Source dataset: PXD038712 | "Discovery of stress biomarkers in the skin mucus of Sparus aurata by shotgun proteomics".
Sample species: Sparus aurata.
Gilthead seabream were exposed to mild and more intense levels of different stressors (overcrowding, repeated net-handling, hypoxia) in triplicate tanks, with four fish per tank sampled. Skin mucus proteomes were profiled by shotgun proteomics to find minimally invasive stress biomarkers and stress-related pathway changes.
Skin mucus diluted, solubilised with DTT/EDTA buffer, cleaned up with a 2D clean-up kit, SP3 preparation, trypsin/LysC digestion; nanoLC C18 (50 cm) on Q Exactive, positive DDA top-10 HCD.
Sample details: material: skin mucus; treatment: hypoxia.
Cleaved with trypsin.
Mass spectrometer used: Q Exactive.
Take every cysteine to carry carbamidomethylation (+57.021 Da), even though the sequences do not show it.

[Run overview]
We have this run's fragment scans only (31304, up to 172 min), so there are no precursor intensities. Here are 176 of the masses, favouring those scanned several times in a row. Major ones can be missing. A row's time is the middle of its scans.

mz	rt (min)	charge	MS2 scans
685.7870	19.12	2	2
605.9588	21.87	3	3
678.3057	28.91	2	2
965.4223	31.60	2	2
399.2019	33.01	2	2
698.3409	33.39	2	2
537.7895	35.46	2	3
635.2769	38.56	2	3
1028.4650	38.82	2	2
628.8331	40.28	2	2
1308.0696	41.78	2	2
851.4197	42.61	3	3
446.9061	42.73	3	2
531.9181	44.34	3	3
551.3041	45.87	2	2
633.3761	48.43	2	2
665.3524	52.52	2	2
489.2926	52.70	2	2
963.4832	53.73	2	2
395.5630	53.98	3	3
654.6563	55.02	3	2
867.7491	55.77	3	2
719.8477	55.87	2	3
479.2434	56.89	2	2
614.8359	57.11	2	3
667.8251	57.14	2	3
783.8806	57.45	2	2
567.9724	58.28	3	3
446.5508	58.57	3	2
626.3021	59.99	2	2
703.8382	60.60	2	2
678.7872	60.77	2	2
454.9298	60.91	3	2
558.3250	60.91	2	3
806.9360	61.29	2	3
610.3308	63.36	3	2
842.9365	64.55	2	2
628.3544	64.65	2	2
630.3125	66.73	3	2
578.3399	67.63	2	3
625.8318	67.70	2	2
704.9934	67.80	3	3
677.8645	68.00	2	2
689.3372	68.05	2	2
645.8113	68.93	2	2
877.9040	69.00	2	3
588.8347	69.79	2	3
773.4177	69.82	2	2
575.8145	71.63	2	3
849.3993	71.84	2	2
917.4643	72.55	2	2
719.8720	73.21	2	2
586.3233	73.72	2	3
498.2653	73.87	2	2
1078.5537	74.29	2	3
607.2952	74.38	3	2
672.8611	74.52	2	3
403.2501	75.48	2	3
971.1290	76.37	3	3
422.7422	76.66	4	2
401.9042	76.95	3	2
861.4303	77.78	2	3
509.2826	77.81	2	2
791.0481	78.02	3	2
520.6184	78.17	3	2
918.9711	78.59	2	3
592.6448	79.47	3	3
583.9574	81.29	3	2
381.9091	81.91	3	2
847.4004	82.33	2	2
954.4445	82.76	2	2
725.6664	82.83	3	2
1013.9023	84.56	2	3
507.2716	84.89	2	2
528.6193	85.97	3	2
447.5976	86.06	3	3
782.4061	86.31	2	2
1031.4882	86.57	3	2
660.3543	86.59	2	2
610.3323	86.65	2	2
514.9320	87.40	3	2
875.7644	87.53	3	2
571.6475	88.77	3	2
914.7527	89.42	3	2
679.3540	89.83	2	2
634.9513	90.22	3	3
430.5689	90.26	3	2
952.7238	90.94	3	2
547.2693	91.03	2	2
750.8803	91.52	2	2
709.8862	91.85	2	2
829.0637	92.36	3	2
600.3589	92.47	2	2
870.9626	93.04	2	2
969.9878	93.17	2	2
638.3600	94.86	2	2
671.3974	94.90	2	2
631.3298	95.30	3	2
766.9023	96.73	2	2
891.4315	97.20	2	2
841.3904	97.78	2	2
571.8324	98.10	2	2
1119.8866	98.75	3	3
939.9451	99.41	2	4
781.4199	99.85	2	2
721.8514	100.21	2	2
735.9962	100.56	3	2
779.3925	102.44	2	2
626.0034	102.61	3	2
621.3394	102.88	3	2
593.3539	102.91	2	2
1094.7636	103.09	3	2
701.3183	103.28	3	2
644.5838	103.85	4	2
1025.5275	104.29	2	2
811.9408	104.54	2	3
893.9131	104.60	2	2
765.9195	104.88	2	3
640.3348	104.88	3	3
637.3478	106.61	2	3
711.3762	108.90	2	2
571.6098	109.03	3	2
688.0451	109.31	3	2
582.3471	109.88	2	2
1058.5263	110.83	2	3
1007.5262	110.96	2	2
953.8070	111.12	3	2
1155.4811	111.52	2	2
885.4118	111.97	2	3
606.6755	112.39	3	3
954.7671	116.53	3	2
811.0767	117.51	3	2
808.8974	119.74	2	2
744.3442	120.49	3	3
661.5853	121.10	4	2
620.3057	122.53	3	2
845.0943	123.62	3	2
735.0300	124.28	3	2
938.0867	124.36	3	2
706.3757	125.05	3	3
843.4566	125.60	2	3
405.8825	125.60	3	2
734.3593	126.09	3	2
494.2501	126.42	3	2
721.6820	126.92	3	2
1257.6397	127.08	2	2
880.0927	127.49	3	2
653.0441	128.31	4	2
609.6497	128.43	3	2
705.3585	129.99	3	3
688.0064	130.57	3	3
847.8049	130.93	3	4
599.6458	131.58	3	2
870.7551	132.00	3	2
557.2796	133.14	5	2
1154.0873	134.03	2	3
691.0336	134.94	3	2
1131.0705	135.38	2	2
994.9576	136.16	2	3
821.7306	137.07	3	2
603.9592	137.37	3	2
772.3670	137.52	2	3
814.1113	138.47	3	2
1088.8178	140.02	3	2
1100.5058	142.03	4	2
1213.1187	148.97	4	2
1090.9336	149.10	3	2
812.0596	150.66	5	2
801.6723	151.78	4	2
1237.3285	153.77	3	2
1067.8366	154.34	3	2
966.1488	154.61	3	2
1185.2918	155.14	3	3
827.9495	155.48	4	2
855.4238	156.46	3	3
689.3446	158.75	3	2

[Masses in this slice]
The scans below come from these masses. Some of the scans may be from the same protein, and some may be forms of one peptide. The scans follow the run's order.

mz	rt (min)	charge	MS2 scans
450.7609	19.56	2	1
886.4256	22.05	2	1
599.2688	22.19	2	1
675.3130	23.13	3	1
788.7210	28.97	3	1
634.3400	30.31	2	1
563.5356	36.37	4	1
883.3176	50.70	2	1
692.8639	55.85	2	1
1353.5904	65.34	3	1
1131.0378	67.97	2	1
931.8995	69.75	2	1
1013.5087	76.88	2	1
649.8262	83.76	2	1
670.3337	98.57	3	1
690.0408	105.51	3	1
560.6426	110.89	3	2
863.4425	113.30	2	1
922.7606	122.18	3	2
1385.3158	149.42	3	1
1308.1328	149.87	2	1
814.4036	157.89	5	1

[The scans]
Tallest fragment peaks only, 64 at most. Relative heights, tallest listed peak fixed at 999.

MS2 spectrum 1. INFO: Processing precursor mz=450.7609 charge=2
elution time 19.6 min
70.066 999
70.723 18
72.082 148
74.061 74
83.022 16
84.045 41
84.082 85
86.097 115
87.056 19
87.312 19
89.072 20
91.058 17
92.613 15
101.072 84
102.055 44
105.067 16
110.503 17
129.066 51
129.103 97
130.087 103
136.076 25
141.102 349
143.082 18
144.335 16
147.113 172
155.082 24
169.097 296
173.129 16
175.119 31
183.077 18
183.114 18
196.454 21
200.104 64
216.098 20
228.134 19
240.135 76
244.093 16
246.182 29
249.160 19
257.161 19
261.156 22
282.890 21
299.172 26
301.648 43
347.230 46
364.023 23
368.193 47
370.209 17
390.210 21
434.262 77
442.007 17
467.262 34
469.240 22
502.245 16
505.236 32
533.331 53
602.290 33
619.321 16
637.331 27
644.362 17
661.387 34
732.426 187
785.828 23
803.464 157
Ions assigned: 147.113 [y1 +K] | 246.182 [y2 +V] | 347.230 [y3 +T] | 434.262 [y4 +S] | 533.331 [y5 +V] | 661.387 [y6 +Q] | 732.426 [y7 +A] | 803.464 [y8 +A] | 169.097 [b2 +PA] | 240.135 [b3 +A] | 368.193 [b4 +Q] | 467.262 [b5 +V] | 129.103 [y1-H2O] | 130.087 [y1-NH3] | 644.362 [y6-NH3] | 637.331 [b7-H2O] | 141.102 [a2] | 143.082 [internal-AA] | 200.104 [internal-AQ] | 228.134 [internal-QV] | 299.172 [internal-AQV] | 370.209 [internal-AAQV] | 70.066 [imm(P)] | 72.082 [imm(V)] | 74.061 [imm(T)] | 84.045 [imm(Q-NH3)] | 84.082 [imm(K-NH3)] | 101.072 [imm(Q)]
Assignment: PAAQVSTVK
Estimated confidence: fairly high, 90%

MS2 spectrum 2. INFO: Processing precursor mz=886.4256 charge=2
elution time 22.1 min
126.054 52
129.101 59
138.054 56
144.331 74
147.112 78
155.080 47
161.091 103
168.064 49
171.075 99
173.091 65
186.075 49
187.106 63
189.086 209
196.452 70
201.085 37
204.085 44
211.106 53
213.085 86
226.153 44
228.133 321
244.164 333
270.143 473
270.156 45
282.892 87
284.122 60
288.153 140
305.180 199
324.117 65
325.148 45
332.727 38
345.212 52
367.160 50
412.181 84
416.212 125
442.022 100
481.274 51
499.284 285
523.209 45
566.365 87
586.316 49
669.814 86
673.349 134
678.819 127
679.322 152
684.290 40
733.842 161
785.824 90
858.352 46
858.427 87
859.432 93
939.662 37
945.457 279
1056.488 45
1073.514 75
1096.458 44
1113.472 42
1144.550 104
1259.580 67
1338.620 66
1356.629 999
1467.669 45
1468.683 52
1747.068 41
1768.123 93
Ions assigned: 147.112 [y1 +K] | 244.164 [y2 +P] | 345.212 [y3 +T] | 499.284 [y5 +PG] | 586.316 [y6 +S] | 673.349 [y7 +S] | 858.427 [y9 +GQ] | 945.457 [y10 +S] | 1073.514 [y11 +Q] | 1144.550 [y12 +A] | 1259.580 [y13 +D] | 1356.629 [y14 +P] | 678.819 [y14^2+] | 189.086 [b2 +TS] | 288.153 [b3 +V] | 416.212 [b4 +Q] | 129.101 [y1-H2O] | 226.153 [y2-H2O] | 481.274 [y5-H2O] | 1056.488 [y11-NH3] | 1338.620 [y14-H2O] | 669.814 [y14-H2O^2+] | 1467.669 [y15-NH3] | 733.842 [y15-H2O^2+] | 171.075 [b2-H2O] | 270.143 [b3-H2O] | 161.091 [a2] | 155.080 [internal-PG] | 187.106 [internal-SV] | 213.085 [internal-PD] | 228.133 [internal-VQ] | 284.122 [internal-PDA] | 412.181 [internal-QPDA] | 679.322 [y14^2+ 13C] | 859.432 [y9 13C] | 1468.683 [y15-NH3 13C]
Assignment: TSVQPDAQSGQSSPGTPK
Estimated confidence: high, 99%
Protein: Microtubule-associated protein (mapt, A0A671Y9W4)

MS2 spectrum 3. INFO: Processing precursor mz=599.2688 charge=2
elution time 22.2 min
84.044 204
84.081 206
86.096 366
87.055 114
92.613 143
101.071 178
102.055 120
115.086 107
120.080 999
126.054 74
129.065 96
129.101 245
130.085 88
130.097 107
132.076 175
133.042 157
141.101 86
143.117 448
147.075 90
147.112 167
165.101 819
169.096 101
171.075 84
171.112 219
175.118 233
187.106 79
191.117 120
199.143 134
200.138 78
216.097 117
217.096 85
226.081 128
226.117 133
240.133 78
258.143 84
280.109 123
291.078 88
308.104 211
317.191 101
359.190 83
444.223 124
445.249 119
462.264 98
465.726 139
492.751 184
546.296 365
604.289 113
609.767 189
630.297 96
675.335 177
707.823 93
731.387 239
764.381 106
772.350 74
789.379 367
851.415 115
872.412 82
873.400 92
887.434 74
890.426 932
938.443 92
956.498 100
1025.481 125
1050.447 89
Ions assigned: 175.118 [y1 +R] | 317.191 [y3 +AA] | 445.249 [y4 +Q] | 546.296 [y5 +T] | 675.335 [y6 +E] | 789.379 [y7 +N] | 890.426 [y8 +T] | 1050.447 [y9 +C] | 308.104 [b2 +FC] | 772.350 [y7-NH3] | 872.412 [y8-H2O] | 873.400 [y8-NH3] | 280.109 [a2] | 84.044 [imm(E-H2O)] | 87.055 [imm(N)] | 101.071 [imm(Q)] | 102.055 [imm(E)] | 120.080 [imm(F)] | 133.042 [imm(C(cam))]
Assignment: FCTNETQAAR
Estimated confidence: high, 99%
Protein: Phospholysine phosphohistidine inorganic pyrophosphate phosphatase (LHPP, A0A671YB11)
Likely interfering peptide: GLSSSSSQSSLR, charge 2, m/z 598.30; its peaks: 171.112 [b2] | 258.143 [b3] | 462.264 [y4] | 764.381 [y7] | 851.415 [y8] | 938.443 [y9] | 1025.481 [y10]

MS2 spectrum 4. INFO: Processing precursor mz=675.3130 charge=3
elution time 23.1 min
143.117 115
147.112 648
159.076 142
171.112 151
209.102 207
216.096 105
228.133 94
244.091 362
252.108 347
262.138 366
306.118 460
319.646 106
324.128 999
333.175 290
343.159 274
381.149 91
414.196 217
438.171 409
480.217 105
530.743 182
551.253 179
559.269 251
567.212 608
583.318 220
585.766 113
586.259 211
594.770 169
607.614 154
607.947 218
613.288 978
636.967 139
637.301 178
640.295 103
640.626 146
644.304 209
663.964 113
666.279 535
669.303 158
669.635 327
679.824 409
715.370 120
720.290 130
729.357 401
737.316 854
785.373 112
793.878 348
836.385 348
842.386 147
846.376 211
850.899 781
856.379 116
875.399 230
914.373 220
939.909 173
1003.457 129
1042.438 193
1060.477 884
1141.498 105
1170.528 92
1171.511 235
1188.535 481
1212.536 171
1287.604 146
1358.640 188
Ions assigned: 147.112 [y1 +K] | 262.138 [y2 +D] | 333.175 [y3 +A] | 559.269 [y5 +PE] | 715.370 [y6 +R] | 875.399 [y7 +C] | 1003.457 [y8 +Q] | 1060.477 [y9 +G] | 530.743 [y9^2+] | 1188.535 [y10 +Q] | 594.770 [y10^2+] | 1287.604 [y11 +V] | 644.304 [y11^2+] | 1358.640 [y12 +A] | 679.824 [y12^2+] | 729.357 [y13^2+ +V] | 793.878 [y14^2+ +E] | 850.899 [y15^2+ +N] | 613.288 [y16^3+ +H] | 636.967 [y17^3+ +A] | 324.128 [b3 +DAH] | 438.171 [b4 +N] | 567.212 [b5 +E] | 666.279 [b6 +V] | 737.316 [b7 +A] | 836.385 [b8 +V] | 846.376 [b15^2+] | 1170.528 [y10-H2O] | 1171.511 [y10-NH3] | 585.766 [y10-H2O^2+] | 586.259 [y10-NH3^2+] | 785.373 [y14-NH3^2+] | 842.386 [y15-NH3^2+] | 306.118 [b3-H2O] | 720.290 [b7-NH3] | 159.076 [a2] | 669.303 [precursor-H2O^3+] | 669.635 [precursor-NH3^3+] | 143.117 [internal-VA-CO] | 171.112 [internal-VA] | 209.102 [internal-AH] | 216.096 [internal-NE-CO] | 228.133 [internal-VQ] | 244.091 [internal-NE] | 252.108 [internal-HN] | 343.159 [internal-NEV] | 381.149 [internal-HNE] | 414.196 [internal-NEVA] | 480.217 [internal-HNEV] | 637.301 [y17^3+ 13C]
Assignment: DAHNEVAVQGQCRPEADK
Estimated confidence: high, 99%
Protein: Ubiquitin carboxyl-terminal hydrolase (UCHL1, A0A671YXK2)

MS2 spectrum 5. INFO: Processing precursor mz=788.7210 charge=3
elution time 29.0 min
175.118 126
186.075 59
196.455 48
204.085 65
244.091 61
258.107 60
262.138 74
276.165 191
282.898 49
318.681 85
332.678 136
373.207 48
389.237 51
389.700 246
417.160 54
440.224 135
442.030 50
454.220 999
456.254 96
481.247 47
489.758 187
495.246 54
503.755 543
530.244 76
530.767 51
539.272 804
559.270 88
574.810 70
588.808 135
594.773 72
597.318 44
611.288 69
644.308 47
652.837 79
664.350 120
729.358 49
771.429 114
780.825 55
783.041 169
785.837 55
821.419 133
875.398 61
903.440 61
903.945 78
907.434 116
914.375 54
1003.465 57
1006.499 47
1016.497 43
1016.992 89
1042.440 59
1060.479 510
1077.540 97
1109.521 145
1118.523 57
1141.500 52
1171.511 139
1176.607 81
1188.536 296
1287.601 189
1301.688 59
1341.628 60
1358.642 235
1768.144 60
Relative to scan 4, this peptide measures about 340.22 Da heavier. The peaks in common include that scan's y8, y9, y10, y10^2+, y11, y11^2+, y12 and y13^2+. Moved by the same mass: scan 4's b3 to 664.350 (b6 here), b5 to 907.434 (b8 here), b6 to 1006.499 (b9 here), b7 to 1077.540 (b10 here), b8 to 1176.607 (b11 here).
Ions assigned: 262.138 [y2 +DK] | 559.270 [y5 +PEA] | 875.398 [y7 +CR] | 1003.465 [y8 +Q] | 1060.479 [y9 +G] | 1188.536 [y10 +Q] | 594.773 [y10^2+] | 1287.601 [y11 +V] | 644.308 [y11^2+] | 1358.642 [y12 +A] | 729.358 [y13^2+ +V] | 456.254 [b4] | 664.350 [b6 +AH] | 332.678 [b6^2+] | 389.700 [b7^2+ +N] | 907.434 [b8 +E] | 454.220 [b8^2+] | 1006.499 [b9 +V] | 503.755 [b9^2+] | 1077.540 [b10 +A] | 539.272 [b10^2+] | 1176.607 [b11 +V] | 588.808 [b11^2+] | 652.837 [b12^2+ +Q] | 903.440 [b16^2+] | 1016.497 [b18^2+ +PE] | 1109.521 [b20^2+ +AD] | 1171.511 [y10-NH3] | 495.246 [b9-NH3^2+] | 783.041 [precursor-NH3^3+] | 244.091 [internal-NE] | 903.945 [b16^2+ 13C] | 1016.992 [b18^2+ 13C]
Assignment: AIRDAHNEVAVQGQCRPEADK
Estimated confidence: high, 99%
Protein: Ubiquitin carboxyl-terminal hydrolase (UCHL1, A0A671YXK2)

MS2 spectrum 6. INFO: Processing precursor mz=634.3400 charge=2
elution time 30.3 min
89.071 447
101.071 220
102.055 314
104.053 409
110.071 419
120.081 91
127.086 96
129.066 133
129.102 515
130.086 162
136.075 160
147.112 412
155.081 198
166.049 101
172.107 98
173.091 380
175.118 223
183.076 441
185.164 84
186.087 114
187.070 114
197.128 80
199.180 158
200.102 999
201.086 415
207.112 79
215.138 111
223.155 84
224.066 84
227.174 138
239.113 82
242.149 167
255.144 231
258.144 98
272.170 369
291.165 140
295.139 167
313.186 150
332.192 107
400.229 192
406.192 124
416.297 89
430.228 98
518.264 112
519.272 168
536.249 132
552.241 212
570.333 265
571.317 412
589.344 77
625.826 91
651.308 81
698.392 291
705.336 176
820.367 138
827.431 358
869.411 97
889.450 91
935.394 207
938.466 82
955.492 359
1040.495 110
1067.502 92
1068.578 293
Ions assigned: 175.118 [y1 +R] | 272.170 [y2 +P] | 400.229 [y3 +Q] | 570.333 [y5 +GI] | 698.392 [y6 +Q] | 827.431 [y7 +E] | 955.492 [y8 +Q] | 1068.578 [y9 +L] | 200.102 [b2 +AQ] | 313.186 [b3 +L] | 255.144 [y2-NH3] | 938.466 [y8-NH3] | 183.076 [b2-NH3] | 172.107 [a2] | 625.826 [precursor-NH3^2+] | 101.071 [imm(Q)] | 102.055 [imm(E)]
Assignment: AQLQEQGIQPR
Estimated confidence: high, 99%
Protein: RNA binding motif protein 10 (RBM10, A0A671US86)

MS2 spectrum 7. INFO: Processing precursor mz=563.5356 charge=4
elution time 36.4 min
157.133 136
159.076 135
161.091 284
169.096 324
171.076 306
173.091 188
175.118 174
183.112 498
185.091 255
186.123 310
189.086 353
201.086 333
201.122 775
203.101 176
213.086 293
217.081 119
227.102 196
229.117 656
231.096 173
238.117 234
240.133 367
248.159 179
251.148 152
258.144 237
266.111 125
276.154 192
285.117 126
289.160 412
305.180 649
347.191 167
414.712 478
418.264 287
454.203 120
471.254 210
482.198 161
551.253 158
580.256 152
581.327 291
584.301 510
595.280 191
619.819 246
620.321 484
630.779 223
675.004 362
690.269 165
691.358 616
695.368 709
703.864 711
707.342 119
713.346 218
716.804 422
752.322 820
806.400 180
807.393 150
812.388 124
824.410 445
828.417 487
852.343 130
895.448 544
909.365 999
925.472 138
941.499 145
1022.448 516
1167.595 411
Ions assigned: nothing assigned
Assignment: none found

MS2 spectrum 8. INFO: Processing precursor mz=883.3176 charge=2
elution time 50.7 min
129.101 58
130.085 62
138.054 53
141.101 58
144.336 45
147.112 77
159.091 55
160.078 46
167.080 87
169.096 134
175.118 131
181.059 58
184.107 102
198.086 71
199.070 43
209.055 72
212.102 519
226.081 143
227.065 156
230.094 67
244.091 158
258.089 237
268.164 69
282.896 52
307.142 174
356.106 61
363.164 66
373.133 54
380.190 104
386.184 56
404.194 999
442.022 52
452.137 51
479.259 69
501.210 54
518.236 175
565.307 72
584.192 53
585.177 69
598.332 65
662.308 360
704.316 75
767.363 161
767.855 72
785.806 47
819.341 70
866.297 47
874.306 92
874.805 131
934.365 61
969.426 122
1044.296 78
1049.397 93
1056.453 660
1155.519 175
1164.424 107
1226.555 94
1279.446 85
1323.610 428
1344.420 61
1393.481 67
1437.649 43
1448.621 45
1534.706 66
Ions assigned: 147.112 [y1 +K] | 307.142 [y2 +C] | 404.194 [y3 +P] | 518.236 [y4 +N] | 704.316 [y5 +W] | 819.341 [y6 +D] | 934.365 [y7 +D] | 1049.397 [y8 +D] | 1164.424 [y9 +D] | 1279.446 [y10 +D] | 1393.481 [y11 +N] | 244.091 [b2 +QD] | 373.133 [b3 +E] | 129.101 [y1-H2O] | 130.085 [y1-NH3] | 386.184 [y3-H2O] | 501.210 [y4-NH3] | 226.081 [b2-H2O] | 227.065 [b2-NH3] | 356.106 [b3-NH3] | 584.192 [b5-H2O] | 585.177 [b5-NH3] | 1044.296 [b9-H2O] | 1344.420 [b11-H2O] | 874.306 [precursor-H2O^2+] | 874.805 [precursor-NH3^2+] | 184.107 [internal-NP-CO] | 212.102 [internal-NP] | 230.094 [internal-PC-CO] | 258.089 [internal-PC] | 159.091 [imm(W)]
Assignment: QDENDDDDDWNPCK
Estimated confidence: high, 99%
Protein: Karyopherin (importin) beta 1 (KPNB1, A0A671W3J0)
Likely interfering peptide: MTPNPAVSSDSDVQYR, charge 2, m/z 883.91; its peaks: 175.118 [y1] | 565.307 [y4] | 767.363 [y6] | 969.426 [y8] | 1056.453 [y9] | 1155.519 [y10] | 1226.555 [y11] | 1323.610 [y12] | 1437.649 [y13] | 1534.706 [y14]

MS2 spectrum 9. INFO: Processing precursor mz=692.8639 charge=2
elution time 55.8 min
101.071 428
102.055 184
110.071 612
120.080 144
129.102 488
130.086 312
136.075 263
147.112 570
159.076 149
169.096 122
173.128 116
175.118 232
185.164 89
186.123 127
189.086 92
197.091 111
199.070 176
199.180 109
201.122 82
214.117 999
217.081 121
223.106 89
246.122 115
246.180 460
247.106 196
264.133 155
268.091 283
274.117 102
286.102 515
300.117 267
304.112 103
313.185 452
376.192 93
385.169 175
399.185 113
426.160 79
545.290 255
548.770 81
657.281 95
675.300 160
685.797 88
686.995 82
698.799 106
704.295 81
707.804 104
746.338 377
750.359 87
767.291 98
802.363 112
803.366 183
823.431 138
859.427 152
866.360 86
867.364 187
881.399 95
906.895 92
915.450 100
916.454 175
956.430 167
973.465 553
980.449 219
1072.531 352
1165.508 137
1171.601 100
Ions assigned: 175.118 [y1 +R] | 675.300 [y5] | 746.338 [y6 +A] | 859.427 [y7 +L] | 973.465 [y8 +N] | 1072.531 [y9 +V] | 1171.601 [y10 +V] | 214.117 [b2 +VN] | 313.185 [b3 +V] | 956.430 [y8-NH3] | 197.091 [b2-NH3] | 186.123 [a2] | 101.071 [imm(Q)] | 102.055 [imm(E)]
Assignment: VNVVNLANEQER
Estimated confidence: high, 99%
Protein: Autophagy-related protein 101 (ATG101, A0A671VH59)
Likely interfering peptide: DTSVIVEM(ox)DNSR, charge 2, m/z 691.32; its peaks: 217.081 [b2] | 304.112 [b3] | 376.192 [y3] | 767.291 [y6] | 866.360 [y7]

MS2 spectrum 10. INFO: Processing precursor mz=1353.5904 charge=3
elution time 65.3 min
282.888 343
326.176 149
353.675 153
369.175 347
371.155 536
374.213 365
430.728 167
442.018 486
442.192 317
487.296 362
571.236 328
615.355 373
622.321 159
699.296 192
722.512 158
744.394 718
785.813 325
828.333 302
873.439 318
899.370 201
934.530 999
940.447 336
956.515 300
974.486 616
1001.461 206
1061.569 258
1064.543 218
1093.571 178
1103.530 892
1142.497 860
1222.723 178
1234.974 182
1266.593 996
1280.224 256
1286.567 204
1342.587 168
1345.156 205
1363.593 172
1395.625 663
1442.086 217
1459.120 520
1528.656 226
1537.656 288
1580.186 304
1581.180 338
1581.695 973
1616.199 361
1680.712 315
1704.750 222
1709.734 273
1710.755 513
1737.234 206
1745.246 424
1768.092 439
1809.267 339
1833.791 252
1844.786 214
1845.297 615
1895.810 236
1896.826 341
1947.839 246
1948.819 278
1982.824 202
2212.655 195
Ions assigned: nothing assigned
Assignment: no peptide assigned
Seems to contain ions of: SDPAAEQEASRPNTSYQDQSGEQGEEYETEEQLQAR, charge 3, m/z 1353.26; its peaks: 371.155 [b4] | 374.213 [y3] | 442.192 [b5] | 487.296 [y4] | 571.236 [b6] | 615.355 [y5] | 699.296 [b7] | 828.333 [b8] | 873.439 [y7] | 899.370 [b9] | 974.486 [y8] | 1103.530 [y9] | 1266.593 [y10] | 1581.695 [y13] | 1704.750 [b16] | 1947.839 [b18]

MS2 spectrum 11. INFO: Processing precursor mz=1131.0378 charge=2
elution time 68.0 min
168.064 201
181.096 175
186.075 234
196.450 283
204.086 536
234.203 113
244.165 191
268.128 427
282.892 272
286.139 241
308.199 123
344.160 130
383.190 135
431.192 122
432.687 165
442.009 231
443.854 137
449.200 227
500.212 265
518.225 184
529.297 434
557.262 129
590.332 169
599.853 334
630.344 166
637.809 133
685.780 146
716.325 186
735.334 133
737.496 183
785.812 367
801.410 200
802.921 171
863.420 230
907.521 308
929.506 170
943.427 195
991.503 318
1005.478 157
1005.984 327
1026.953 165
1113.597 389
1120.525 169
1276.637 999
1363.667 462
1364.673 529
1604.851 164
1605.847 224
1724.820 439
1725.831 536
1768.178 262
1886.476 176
Ions assigned: 244.165 [y2 +PK] | 529.297 [y5 +PTS] | 630.344 [y6 +T] | 991.503 [y9 +PTY] | 1276.637 [y12 +PTS] | 1363.667 [y13 +S] | 1724.820 [y16 +PTY] | 1005.478 [y19^2+ +PTS] | 449.200 [b4] | 431.192 [b4-H2O] | 518.225 [b5-H2O] | 716.325 [b7-H2O] | 268.128 [internal-SPT-H2O] | 286.139 [internal-SPT] | 383.190 [internal-PTSP] | 1005.984 [y19^2+ 13C] | 1364.673 [y13 13C] | 1725.831 [y16 13C]
Assignment: YSPTSPTYSPTSPTYTPTSPK with an M+1 precursor
Estimated confidence: fairly high, 90%
Protein: DNA-directed RNA polymerase subunit (POLR2A, A0A671VS92)

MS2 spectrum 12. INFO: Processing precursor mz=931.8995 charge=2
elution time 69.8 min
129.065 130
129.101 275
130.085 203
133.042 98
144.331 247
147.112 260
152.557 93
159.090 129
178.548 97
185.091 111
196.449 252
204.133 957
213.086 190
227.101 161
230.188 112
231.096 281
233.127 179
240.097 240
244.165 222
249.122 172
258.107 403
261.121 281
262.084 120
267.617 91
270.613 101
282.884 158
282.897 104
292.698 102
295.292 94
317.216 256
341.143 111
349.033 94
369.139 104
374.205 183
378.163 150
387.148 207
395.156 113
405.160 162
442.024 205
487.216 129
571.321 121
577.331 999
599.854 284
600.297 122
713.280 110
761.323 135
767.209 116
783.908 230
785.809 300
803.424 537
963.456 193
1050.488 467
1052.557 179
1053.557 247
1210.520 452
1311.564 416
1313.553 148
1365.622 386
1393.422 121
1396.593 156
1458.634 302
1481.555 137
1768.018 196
Ions assigned: 147.112 [y1 +K] | 204.133 [y2 +G] | 317.216 [y3 +I] | 577.331 [y5 +PY] | 803.424 [y7 +PE] | 963.456 [y8 +C] | 1050.488 [y9 +S] | 1210.520 [y10 +C] | 1311.564 [y11 +T] | 1458.634 [y12 +F] | 405.160 [b4] | 129.101 [y1-H2O] | 130.085 [y1-NH3] | 258.107 [b3-H2O] | 387.148 [b4-H2O] | 213.086 [internal-TE-H2O] | 227.101 [internal-PE] | 231.096 [internal-TE] | 233.127 [internal-PY-CO] | 249.122 [internal-FT] | 261.121 [internal-PY] | 262.084 [internal-TC] | 374.205 [internal-PYI] | 378.163 [internal-TEF] | 487.216 [internal-PEPY] | 600.297 [internal-PEPYI] | 133.042 [imm(C(cam))]
Assignment: SSTEFTCSCPEPYIGK
Estimated confidence: high, 99%
Protein: trypsin (LOC115571344, A0A671WWD0)

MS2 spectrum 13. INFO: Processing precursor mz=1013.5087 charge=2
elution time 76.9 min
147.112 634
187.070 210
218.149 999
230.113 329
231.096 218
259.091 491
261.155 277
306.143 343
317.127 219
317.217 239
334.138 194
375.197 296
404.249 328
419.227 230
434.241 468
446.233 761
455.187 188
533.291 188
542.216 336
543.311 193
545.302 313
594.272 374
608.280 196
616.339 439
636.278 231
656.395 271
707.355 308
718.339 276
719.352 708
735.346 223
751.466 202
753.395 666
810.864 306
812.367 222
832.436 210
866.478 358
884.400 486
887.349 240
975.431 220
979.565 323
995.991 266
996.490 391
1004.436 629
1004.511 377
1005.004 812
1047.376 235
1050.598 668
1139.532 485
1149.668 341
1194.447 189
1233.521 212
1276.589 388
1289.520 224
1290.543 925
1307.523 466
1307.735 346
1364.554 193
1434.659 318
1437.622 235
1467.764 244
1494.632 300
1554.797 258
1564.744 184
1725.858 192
Ions assigned: 147.112 [y1 +K] | 261.155 [y2 +N] | 375.197 [y3 +N] | 446.233 [y4 +A] | 545.302 [y5 +V] | 616.339 [y6 +A] | 753.395 [y7 +H] | 866.478 [y8 +L] | 979.565 [y9 +L] | 1050.598 [y10 +A] | 1149.668 [y11 +V] | 1307.735 [y13 +GT] | 1467.764 [y14 +C] | 1554.797 [y15 +S] | 1725.858 [y17 +GN] | 230.113 [b2 +QT] | 455.187 [b5-NH3] | 542.216 [b6-NH3]
Assignment: QTAGNSCGTVALLHAVANNK
Estimated confidence: high, 99%
Protein: Ubiquitin carboxyl-terminal hydrolase (UCHL1, A0A671YXK2)
Likely interfering peptide: EEFGEGTHCFIGEESVAK, charge 2, m/z 1013.45; its peaks: 218.149 [y2] | 259.091 [b2] | 317.217 [y3] | 404.249 [y4] | 533.291 [y5] | 719.352 [y7] | 832.436 [y8] | 887.349 [b8] | 1047.376 [b9] | 1139.532 [y10] | 1194.447 [b10] | 1276.589 [y11] | 1307.523 [b11] | 1364.554 [b12] | 1434.659 [y13]

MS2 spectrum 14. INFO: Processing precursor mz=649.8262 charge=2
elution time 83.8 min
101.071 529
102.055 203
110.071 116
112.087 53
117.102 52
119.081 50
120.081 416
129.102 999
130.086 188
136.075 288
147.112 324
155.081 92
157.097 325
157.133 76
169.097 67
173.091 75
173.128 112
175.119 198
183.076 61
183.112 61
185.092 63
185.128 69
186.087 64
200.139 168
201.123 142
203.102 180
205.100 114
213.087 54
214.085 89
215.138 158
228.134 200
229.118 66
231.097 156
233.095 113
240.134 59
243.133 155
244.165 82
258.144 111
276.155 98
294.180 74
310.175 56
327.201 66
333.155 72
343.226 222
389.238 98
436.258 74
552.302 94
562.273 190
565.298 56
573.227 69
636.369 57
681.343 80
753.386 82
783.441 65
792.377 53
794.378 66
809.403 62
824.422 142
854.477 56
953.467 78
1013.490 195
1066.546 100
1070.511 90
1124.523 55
Ions assigned: 147.112 [y1 +K] | 276.155 [y2 +E] | 389.238 [y3 +L] | 552.302 [y4 +Y] | 681.343 [y5 +E] | 809.403 [y6 +Q] | 1013.490 [y8 +GF] | 157.097 [b2 +GV] | 130.086 [y1-NH3] | 258.144 [y2-H2O] | 792.377 [y6-NH3] | 1124.523 [y9-NH3] | 562.273 [y9-H2O^2+] | 129.102 [a2] | 186.087 [internal-QG] | 200.139 [internal-VQ-CO] | 215.138 [internal-LE-CO] | 228.134 [internal-VQ] | 243.133 [internal-LE] | 333.155 [internal-QGF] | 101.071 [imm(Q)] | 102.055 [imm(E)] | 120.081 [imm(F)] | 136.075 [imm(Y)]
Assignment: GVQGFQEYLEK with an M+1 precursor
Estimated confidence: fairly high, 90%
Protein: Family with sequence similarity 120 member C (FAM120C, A0A671VDP7)

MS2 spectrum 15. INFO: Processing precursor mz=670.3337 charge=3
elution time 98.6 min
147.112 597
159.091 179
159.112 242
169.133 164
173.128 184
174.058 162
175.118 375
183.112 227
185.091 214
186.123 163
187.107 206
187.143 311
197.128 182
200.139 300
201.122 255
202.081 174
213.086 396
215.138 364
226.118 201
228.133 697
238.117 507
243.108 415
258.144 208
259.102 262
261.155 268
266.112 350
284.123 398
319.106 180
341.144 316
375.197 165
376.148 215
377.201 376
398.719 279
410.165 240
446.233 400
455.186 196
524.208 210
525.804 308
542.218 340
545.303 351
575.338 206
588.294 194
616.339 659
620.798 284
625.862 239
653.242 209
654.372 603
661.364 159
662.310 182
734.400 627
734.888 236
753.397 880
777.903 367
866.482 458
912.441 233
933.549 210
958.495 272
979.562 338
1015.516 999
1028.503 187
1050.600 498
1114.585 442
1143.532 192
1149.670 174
Against scan 13, this peptide measures about 17.02 Da lighter. Shared peaks include that scan's y4, y5, y6, y7, y8, y9, y10 and y11. Moved by the same mass: that scan's b2 to 213.086.
Ions assigned: 147.112 [y1 +K] | 261.155 [y2 +N] | 375.197 [y3 +N] | 446.233 [y4 +A] | 545.303 [y5 +V] | 616.339 [y6 +A] | 753.397 [y7 +H] | 377.201 [y7^2+] | 866.482 [y8 +L] | 979.562 [y9 +L] | 1050.600 [y10 +A] | 525.804 [y10^2+] | 1149.670 [y11 +V] | 575.338 [y11^2+] | 625.862 [y12^2+ +T] | 654.372 [y13^2+ +G] | 777.903 [y15^2+ +SC] | 213.086 [b2 +(pyro)-QT] | 284.123 [b3 +A] | 341.144 [b4 +G] | 455.186 [b5 +N] | 542.218 [b6 +S] | 266.112 [b3-H2O] | 524.208 [b6-H2O] | 185.091 [a2] | 173.128 [internal-TV-CO] | 183.112 [internal-TV-H2O] | 201.122 [internal-TV] | 202.081 [internal-NS] | 243.108 [internal-AGN] | 258.144 [internal-GTV] | 259.102 [internal-GNS] | 319.106 [internal-CGT]
Assignment: (pyro)-QTAGNSCGTVALLHAVANNK
Estimated confidence: high, 99%
Protein: Ubiquitin carboxyl-terminal hydrolase (UCHL1, A0A671YXK2)

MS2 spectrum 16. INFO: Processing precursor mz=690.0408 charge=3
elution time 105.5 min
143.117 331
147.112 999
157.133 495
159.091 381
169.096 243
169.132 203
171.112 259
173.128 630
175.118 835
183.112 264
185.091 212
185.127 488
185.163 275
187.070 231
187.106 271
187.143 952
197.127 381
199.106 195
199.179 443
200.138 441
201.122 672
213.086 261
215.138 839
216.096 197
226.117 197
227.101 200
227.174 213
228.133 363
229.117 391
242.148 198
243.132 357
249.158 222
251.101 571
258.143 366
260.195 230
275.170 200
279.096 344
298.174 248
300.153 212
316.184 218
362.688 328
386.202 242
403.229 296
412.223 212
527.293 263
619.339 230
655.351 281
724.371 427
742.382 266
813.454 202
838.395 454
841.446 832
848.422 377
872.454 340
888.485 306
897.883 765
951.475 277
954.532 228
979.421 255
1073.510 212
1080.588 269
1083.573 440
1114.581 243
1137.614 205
Ions assigned: 147.112 [y1 +K] | 275.170 [y2 +Q] | 403.229 [y3 +Q] | 872.454 [y7] | 1114.581 [y9 +EL] | 527.293 [b5] | 655.351 [b6 +Q] | 742.382 [b7 +S] | 841.446 [b8 +V] | 954.532 [b9 +I] | 1083.573 [b10 +E] | 258.143 [y2-NH3] | 386.202 [y3-NH3] | 724.371 [b7-H2O] | 362.688 [b7-H2O^2+] | 412.223 [b8-H2O^2+] | 813.454 [a8] | 300.153 [internal-GEL]
Assignment: RGELAQSVIELNNQIQQK
Estimated confidence: high, 99%
Protein: APG16-like 1 (ATG16L1, A0A671TKW2)

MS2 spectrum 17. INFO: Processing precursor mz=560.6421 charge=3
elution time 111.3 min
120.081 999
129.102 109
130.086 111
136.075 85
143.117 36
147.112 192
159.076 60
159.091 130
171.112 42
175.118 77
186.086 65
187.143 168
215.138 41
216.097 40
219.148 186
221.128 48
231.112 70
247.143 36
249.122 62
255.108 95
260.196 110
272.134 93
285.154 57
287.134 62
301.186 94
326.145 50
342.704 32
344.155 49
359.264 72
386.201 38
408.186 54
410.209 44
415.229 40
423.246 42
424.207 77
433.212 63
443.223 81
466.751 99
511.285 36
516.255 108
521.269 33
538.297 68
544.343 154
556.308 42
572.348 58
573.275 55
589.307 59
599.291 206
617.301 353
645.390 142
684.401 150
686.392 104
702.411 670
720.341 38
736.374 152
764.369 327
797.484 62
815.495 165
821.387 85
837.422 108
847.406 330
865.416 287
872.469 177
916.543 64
Ions assigned: 147.112 [y1 +K] | 260.196 [y2 +I] | 359.264 [y3 +V] | 544.343 [y5 +GQ] | 645.390 [y6 +T] | 702.411 [y7 +G] | 815.495 [y8 +L] | 916.543 [y9 +T] | 272.134 [b2 +DR] | 516.255 [b4 +PF] | 617.301 [b5 +T] | 764.369 [b6 +F] | 865.416 [b7 +T] | 433.212 [b7^2+] | 129.102 [y1-H2O] | 130.086 [y1-NH3] | 684.401 [y7-H2O] | 342.704 [y7-H2O^2+] | 797.484 [y8-H2O] | 255.108 [b2-NH3] | 599.291 [b5-H2O] | 847.406 [b7-H2O] | 424.207 [b7-H2O^2+] | 589.307 [a5] | 736.374 [a6] | 837.422 [a7] | 143.117 [internal-LG-CO] | 159.076 [internal-GT] | 171.112 [internal-LG] | 186.086 [internal-GQ] | 187.143 [internal-TL-CO] | 215.138 [internal-TL] | 216.097 [internal-GTG] | 221.128 [internal-FT-CO] | 231.112 [internal-FT-H2O] | 249.122 [internal-FT] | 285.154 [internal-GQV] | 287.134 [internal-TGQ] | 344.155 [internal-GTGQ] | 386.201 [internal-TGQV] | 120.081 [imm(F)]
Assignment: DRPFTFTLGTGQVIK
Estimated confidence: high, 99%
Protein: peptidylprolyl isomerase (FKBP2, A0A671YQ54)

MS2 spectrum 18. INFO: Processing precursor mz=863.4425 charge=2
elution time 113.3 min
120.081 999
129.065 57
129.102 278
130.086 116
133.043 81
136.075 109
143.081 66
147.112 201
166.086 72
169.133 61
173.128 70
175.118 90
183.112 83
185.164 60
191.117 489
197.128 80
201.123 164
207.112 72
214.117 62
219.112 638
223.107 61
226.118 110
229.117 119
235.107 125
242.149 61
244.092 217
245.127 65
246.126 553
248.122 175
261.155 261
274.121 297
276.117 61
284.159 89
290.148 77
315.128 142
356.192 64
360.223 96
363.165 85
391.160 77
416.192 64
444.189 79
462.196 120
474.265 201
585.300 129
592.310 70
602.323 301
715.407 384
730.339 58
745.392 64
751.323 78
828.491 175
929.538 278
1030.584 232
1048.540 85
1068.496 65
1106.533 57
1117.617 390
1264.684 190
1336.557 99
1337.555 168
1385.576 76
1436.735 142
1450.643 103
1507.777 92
Ions assigned: 147.112 [y1 +K] | 261.155 [y2 +N] | 360.223 [y3 +V] | 474.265 [y4 +N] | 602.323 [y5 +Q] | 715.407 [y6 +I] | 828.491 [y7 +I] | 929.538 [y8 +T] | 1030.584 [y9 +T] | 1117.617 [y10 +S] | 1264.684 [y11 +F] | 1436.735 [y13 +GD] | 1507.777 [y14 +A] | 219.112 [b2 +FA] | 290.148 [b3 +A] | 462.196 [b5 +GD] | 129.102 [y1-H2O] | 130.086 [y1-NH3] | 585.300 [y5-NH3] | 444.189 [b5-H2O] | 191.117 [a2] | 129.065 [internal-AG] | 143.081 [internal-AA] | 207.112 [internal-FS-CO] | 214.117 [internal-NV] | 235.107 [internal-FS] | 242.149 [internal-IQ] | 244.092 [internal-AGD] | 315.128 [internal-AAGD] | 356.192 [internal-IQN] | 391.160 [internal-AGDF] | 120.081 [imm(F)]
Assignment: FAAGDFSTTIIQNVNK
Estimated confidence: high, 99%
Protein: V-type proton ATPase subunit D (ATP6V1D, A0A671UAG9)

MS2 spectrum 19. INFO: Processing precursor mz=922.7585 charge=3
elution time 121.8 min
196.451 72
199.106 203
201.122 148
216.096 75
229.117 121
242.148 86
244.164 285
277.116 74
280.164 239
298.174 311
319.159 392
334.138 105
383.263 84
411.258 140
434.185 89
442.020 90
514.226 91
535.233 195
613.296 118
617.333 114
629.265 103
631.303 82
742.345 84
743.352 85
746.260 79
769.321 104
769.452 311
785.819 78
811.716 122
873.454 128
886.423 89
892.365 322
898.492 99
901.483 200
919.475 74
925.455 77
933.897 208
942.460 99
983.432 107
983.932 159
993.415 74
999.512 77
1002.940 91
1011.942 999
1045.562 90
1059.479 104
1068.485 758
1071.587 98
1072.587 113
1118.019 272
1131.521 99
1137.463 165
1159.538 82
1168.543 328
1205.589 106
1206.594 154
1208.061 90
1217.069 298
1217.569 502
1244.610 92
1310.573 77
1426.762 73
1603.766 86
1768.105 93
Ions assigned: 319.159 [y3 +GDK] | 434.185 [y4 +D] | 535.233 [y5 +T] | 892.365 [y8 +PME] | 993.415 [y9 +T] | 1137.463 [y11 +GS] | 769.321 [y14^2+ +RED] | 933.897 [y17^2+ +TLD] | 983.432 [y18^2+ +V] | 1011.942 [y19^2+ +G] | 1068.485 [y20^2+ +I] | 1118.019 [y21^2+ +V] | 1168.543 [y22^2+ +T] | 1217.069 [y23^2+ +P] | 811.716 [y23^3+] | 334.138 [b3 +ADF] | 631.303 [b6 +PTV] | 1310.573 [b25^2+] | 1002.940 [y19-H2O^2+] | 1059.479 [y20-H2O^2+] | 1159.538 [y22-H2O^2+] | 1208.061 [y23-H2O^2+] | 514.226 [b5-H2O] | 613.296 [b6-H2O] | 199.106 [internal-PT] | 201.122 [internal-TV] | 229.117 [internal-LD] | 280.164 [internal-PTV-H2O] | 298.174 [internal-PTV] | 411.258 [internal-PTVI] | 983.932 [y18^2+ 13C] | 1217.569 [y23^2+ 13C]
Assignment: ADFPTVIGVTLDREDGSTPMETDGDK
Estimated confidence: fairly high, 90%
Protein: Actin-like protein 6A (ACTL6A, A0A671Z003)

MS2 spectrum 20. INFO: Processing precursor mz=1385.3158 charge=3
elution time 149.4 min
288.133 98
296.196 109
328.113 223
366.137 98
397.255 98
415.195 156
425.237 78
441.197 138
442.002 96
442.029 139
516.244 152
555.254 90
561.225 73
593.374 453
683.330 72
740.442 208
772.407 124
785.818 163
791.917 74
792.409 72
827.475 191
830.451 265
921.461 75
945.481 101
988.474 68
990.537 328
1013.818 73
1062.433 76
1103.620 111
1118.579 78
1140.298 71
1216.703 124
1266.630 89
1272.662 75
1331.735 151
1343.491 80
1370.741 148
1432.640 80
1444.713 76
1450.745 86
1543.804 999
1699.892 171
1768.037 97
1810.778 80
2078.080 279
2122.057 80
Ions assigned: 397.255 [y3 +HIK] | 593.374 [y5 +PV] | 740.442 [y6 +F] | 827.475 [y7 +S] | 990.537 [y8 +Y] | 1103.620 [y9 +I] | 1216.703 [y10 +L] | 1331.735 [y11 +D] | 1543.804 [y13 +PD] | 772.407 [y13^2+] | 1699.892 [y15 +GV] | 415.195 [b3 +DIW] | 516.244 [b4 +T] | 1062.433 [b10] | 555.254 [b5-H2O] | 288.133 [internal-WT] | 328.113 [internal-PDD] | 441.197 [internal-PDDL]
Assignment: DIWTGTSEGDFVSMGVYSTGNSYGVPDDLIYSFPVHIK
Estimated confidence: fairly high, 90%
Protein: Malate dehydrogenase (MDH1, A0A671TZV7)

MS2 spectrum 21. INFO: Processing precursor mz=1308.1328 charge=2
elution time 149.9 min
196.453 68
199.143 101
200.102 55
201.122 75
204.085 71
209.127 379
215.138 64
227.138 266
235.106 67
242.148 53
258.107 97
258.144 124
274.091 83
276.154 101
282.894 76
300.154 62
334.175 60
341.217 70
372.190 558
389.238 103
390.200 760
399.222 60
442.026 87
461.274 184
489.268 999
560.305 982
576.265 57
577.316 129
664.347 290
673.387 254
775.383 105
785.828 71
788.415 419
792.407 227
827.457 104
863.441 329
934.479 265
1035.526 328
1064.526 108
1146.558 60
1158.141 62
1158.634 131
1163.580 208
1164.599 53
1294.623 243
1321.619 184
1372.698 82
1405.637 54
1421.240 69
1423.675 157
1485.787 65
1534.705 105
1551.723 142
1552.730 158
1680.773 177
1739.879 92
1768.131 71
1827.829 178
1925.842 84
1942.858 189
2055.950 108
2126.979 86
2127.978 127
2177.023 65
Ions assigned: nothing assigned
Assignment: none found

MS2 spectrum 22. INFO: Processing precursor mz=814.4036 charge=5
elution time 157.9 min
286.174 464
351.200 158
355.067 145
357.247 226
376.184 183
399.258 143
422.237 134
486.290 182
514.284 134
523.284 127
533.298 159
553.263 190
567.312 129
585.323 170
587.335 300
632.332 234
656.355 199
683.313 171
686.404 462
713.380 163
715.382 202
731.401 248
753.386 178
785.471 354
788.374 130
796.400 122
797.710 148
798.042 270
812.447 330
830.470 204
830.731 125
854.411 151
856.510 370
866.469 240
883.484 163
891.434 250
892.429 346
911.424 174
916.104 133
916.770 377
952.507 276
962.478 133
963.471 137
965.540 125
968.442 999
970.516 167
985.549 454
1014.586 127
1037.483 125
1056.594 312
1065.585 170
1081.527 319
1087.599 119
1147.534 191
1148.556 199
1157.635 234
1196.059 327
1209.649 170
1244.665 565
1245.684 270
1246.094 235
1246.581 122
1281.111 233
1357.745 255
Ions assigned: 351.200 [y3 +FGK] | 422.237 [y4 +A] | 523.284 [y5 +T] | 683.313 [y6 +C] | 796.400 [y7 +L] | 911.424 [y8 +D] | 968.442 [y9 +G] | 1081.527 [y10 +I] | 376.184 [b3 +VEF] | 1196.059 [b21^2+] | 797.710 [b21^3+] | 830.731 [b22^3+ +V] | 1281.111 [b23^2+ +A] | 854.411 [b23^3+] | 892.429 [b24^3+ +N] | 916.104 [b25^3+ +A] | 798.042 [b21^3+ 13C]
Assignment: VEFILSFIHHIAEDEDHSDGVVANAAGLIGDLCTAFGK
Estimated confidence: fairly high, 90%
Protein: Karyopherin (importin) beta 1 (KPNB1, A0A671W3J0)

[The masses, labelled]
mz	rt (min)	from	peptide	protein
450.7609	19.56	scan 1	PAAQVSTVK	-
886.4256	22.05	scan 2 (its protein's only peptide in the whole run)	TSVQPDAQSGQSSPGTPK	mapt (rests on one peptide)
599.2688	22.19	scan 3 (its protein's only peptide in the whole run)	FCTNETQAAR	LHPP (rests on one peptide)
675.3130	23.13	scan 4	DAHNEVAVQGQCRPEADK	UCHL1
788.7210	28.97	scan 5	AIRDAHNEVAVQGQCRPEADK	UCHL1
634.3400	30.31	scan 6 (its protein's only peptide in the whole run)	AQLQEQGIQPR	RBM10 (rests on one peptide)
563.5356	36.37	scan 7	unassigned	-
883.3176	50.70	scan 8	QDENDDDDDWNPCK	KPNB1
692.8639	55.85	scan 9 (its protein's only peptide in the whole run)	VNVVNLANEQER	ATG101 (rests on one peptide)
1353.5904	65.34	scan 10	unassigned	-
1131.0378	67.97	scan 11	YSPTSPTYSPTSPTYTPTSPK with an M+1 precursor	POLR2A
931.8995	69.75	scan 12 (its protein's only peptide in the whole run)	SSTEFTCSCPEPYIGK	trypsin (A0A671WWD0) (rests on one peptide)
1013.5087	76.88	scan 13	QTAGNSCGTVALLHAVANNK	UCHL1
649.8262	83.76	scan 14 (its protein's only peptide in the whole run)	GVQGFQEYLEK with an M+1 precursor	FAM120C (rests on one peptide)
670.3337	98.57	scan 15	(pyro)-QTAGNSCGTVALLHAVANNK	UCHL1
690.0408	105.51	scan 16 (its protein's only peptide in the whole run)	RGELAQSVIELNNQIQQK	ATG16L1 (rests on one peptide)
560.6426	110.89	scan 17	DRPFTFTLGTGQVIK	FKBP2
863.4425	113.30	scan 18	FAAGDFSTTIIQNVNK	ATP6V1D
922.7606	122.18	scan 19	ADFPTVIGVTLDREDGSTPMETDGDK	ACTL6A
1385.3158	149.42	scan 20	DIWTGTSEGDFVSMGVYSTGNSYGVPDDLIYSFPVHIK	MDH1
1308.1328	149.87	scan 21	unassigned	-
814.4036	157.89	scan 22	VEFILSFIHHIAEDEDHSDGVVANAAGLIGDLCTAFGK	KPNB1

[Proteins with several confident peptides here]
- Scans 4, 5, 13 and 15: 3 peptides of Ubiquitin carboxyl-terminal hydrolase (UCHL1, A0A671YXK2). These scans cover residues 81-100 and 135-155 of its 220 residues.
- Scans 8 and 22: 2 peptides of Karyopherin (importin) beta 1 (KPNB1, A0A671W3J0). These scans cover residues 333-346 and 794-831 of its 876 residues.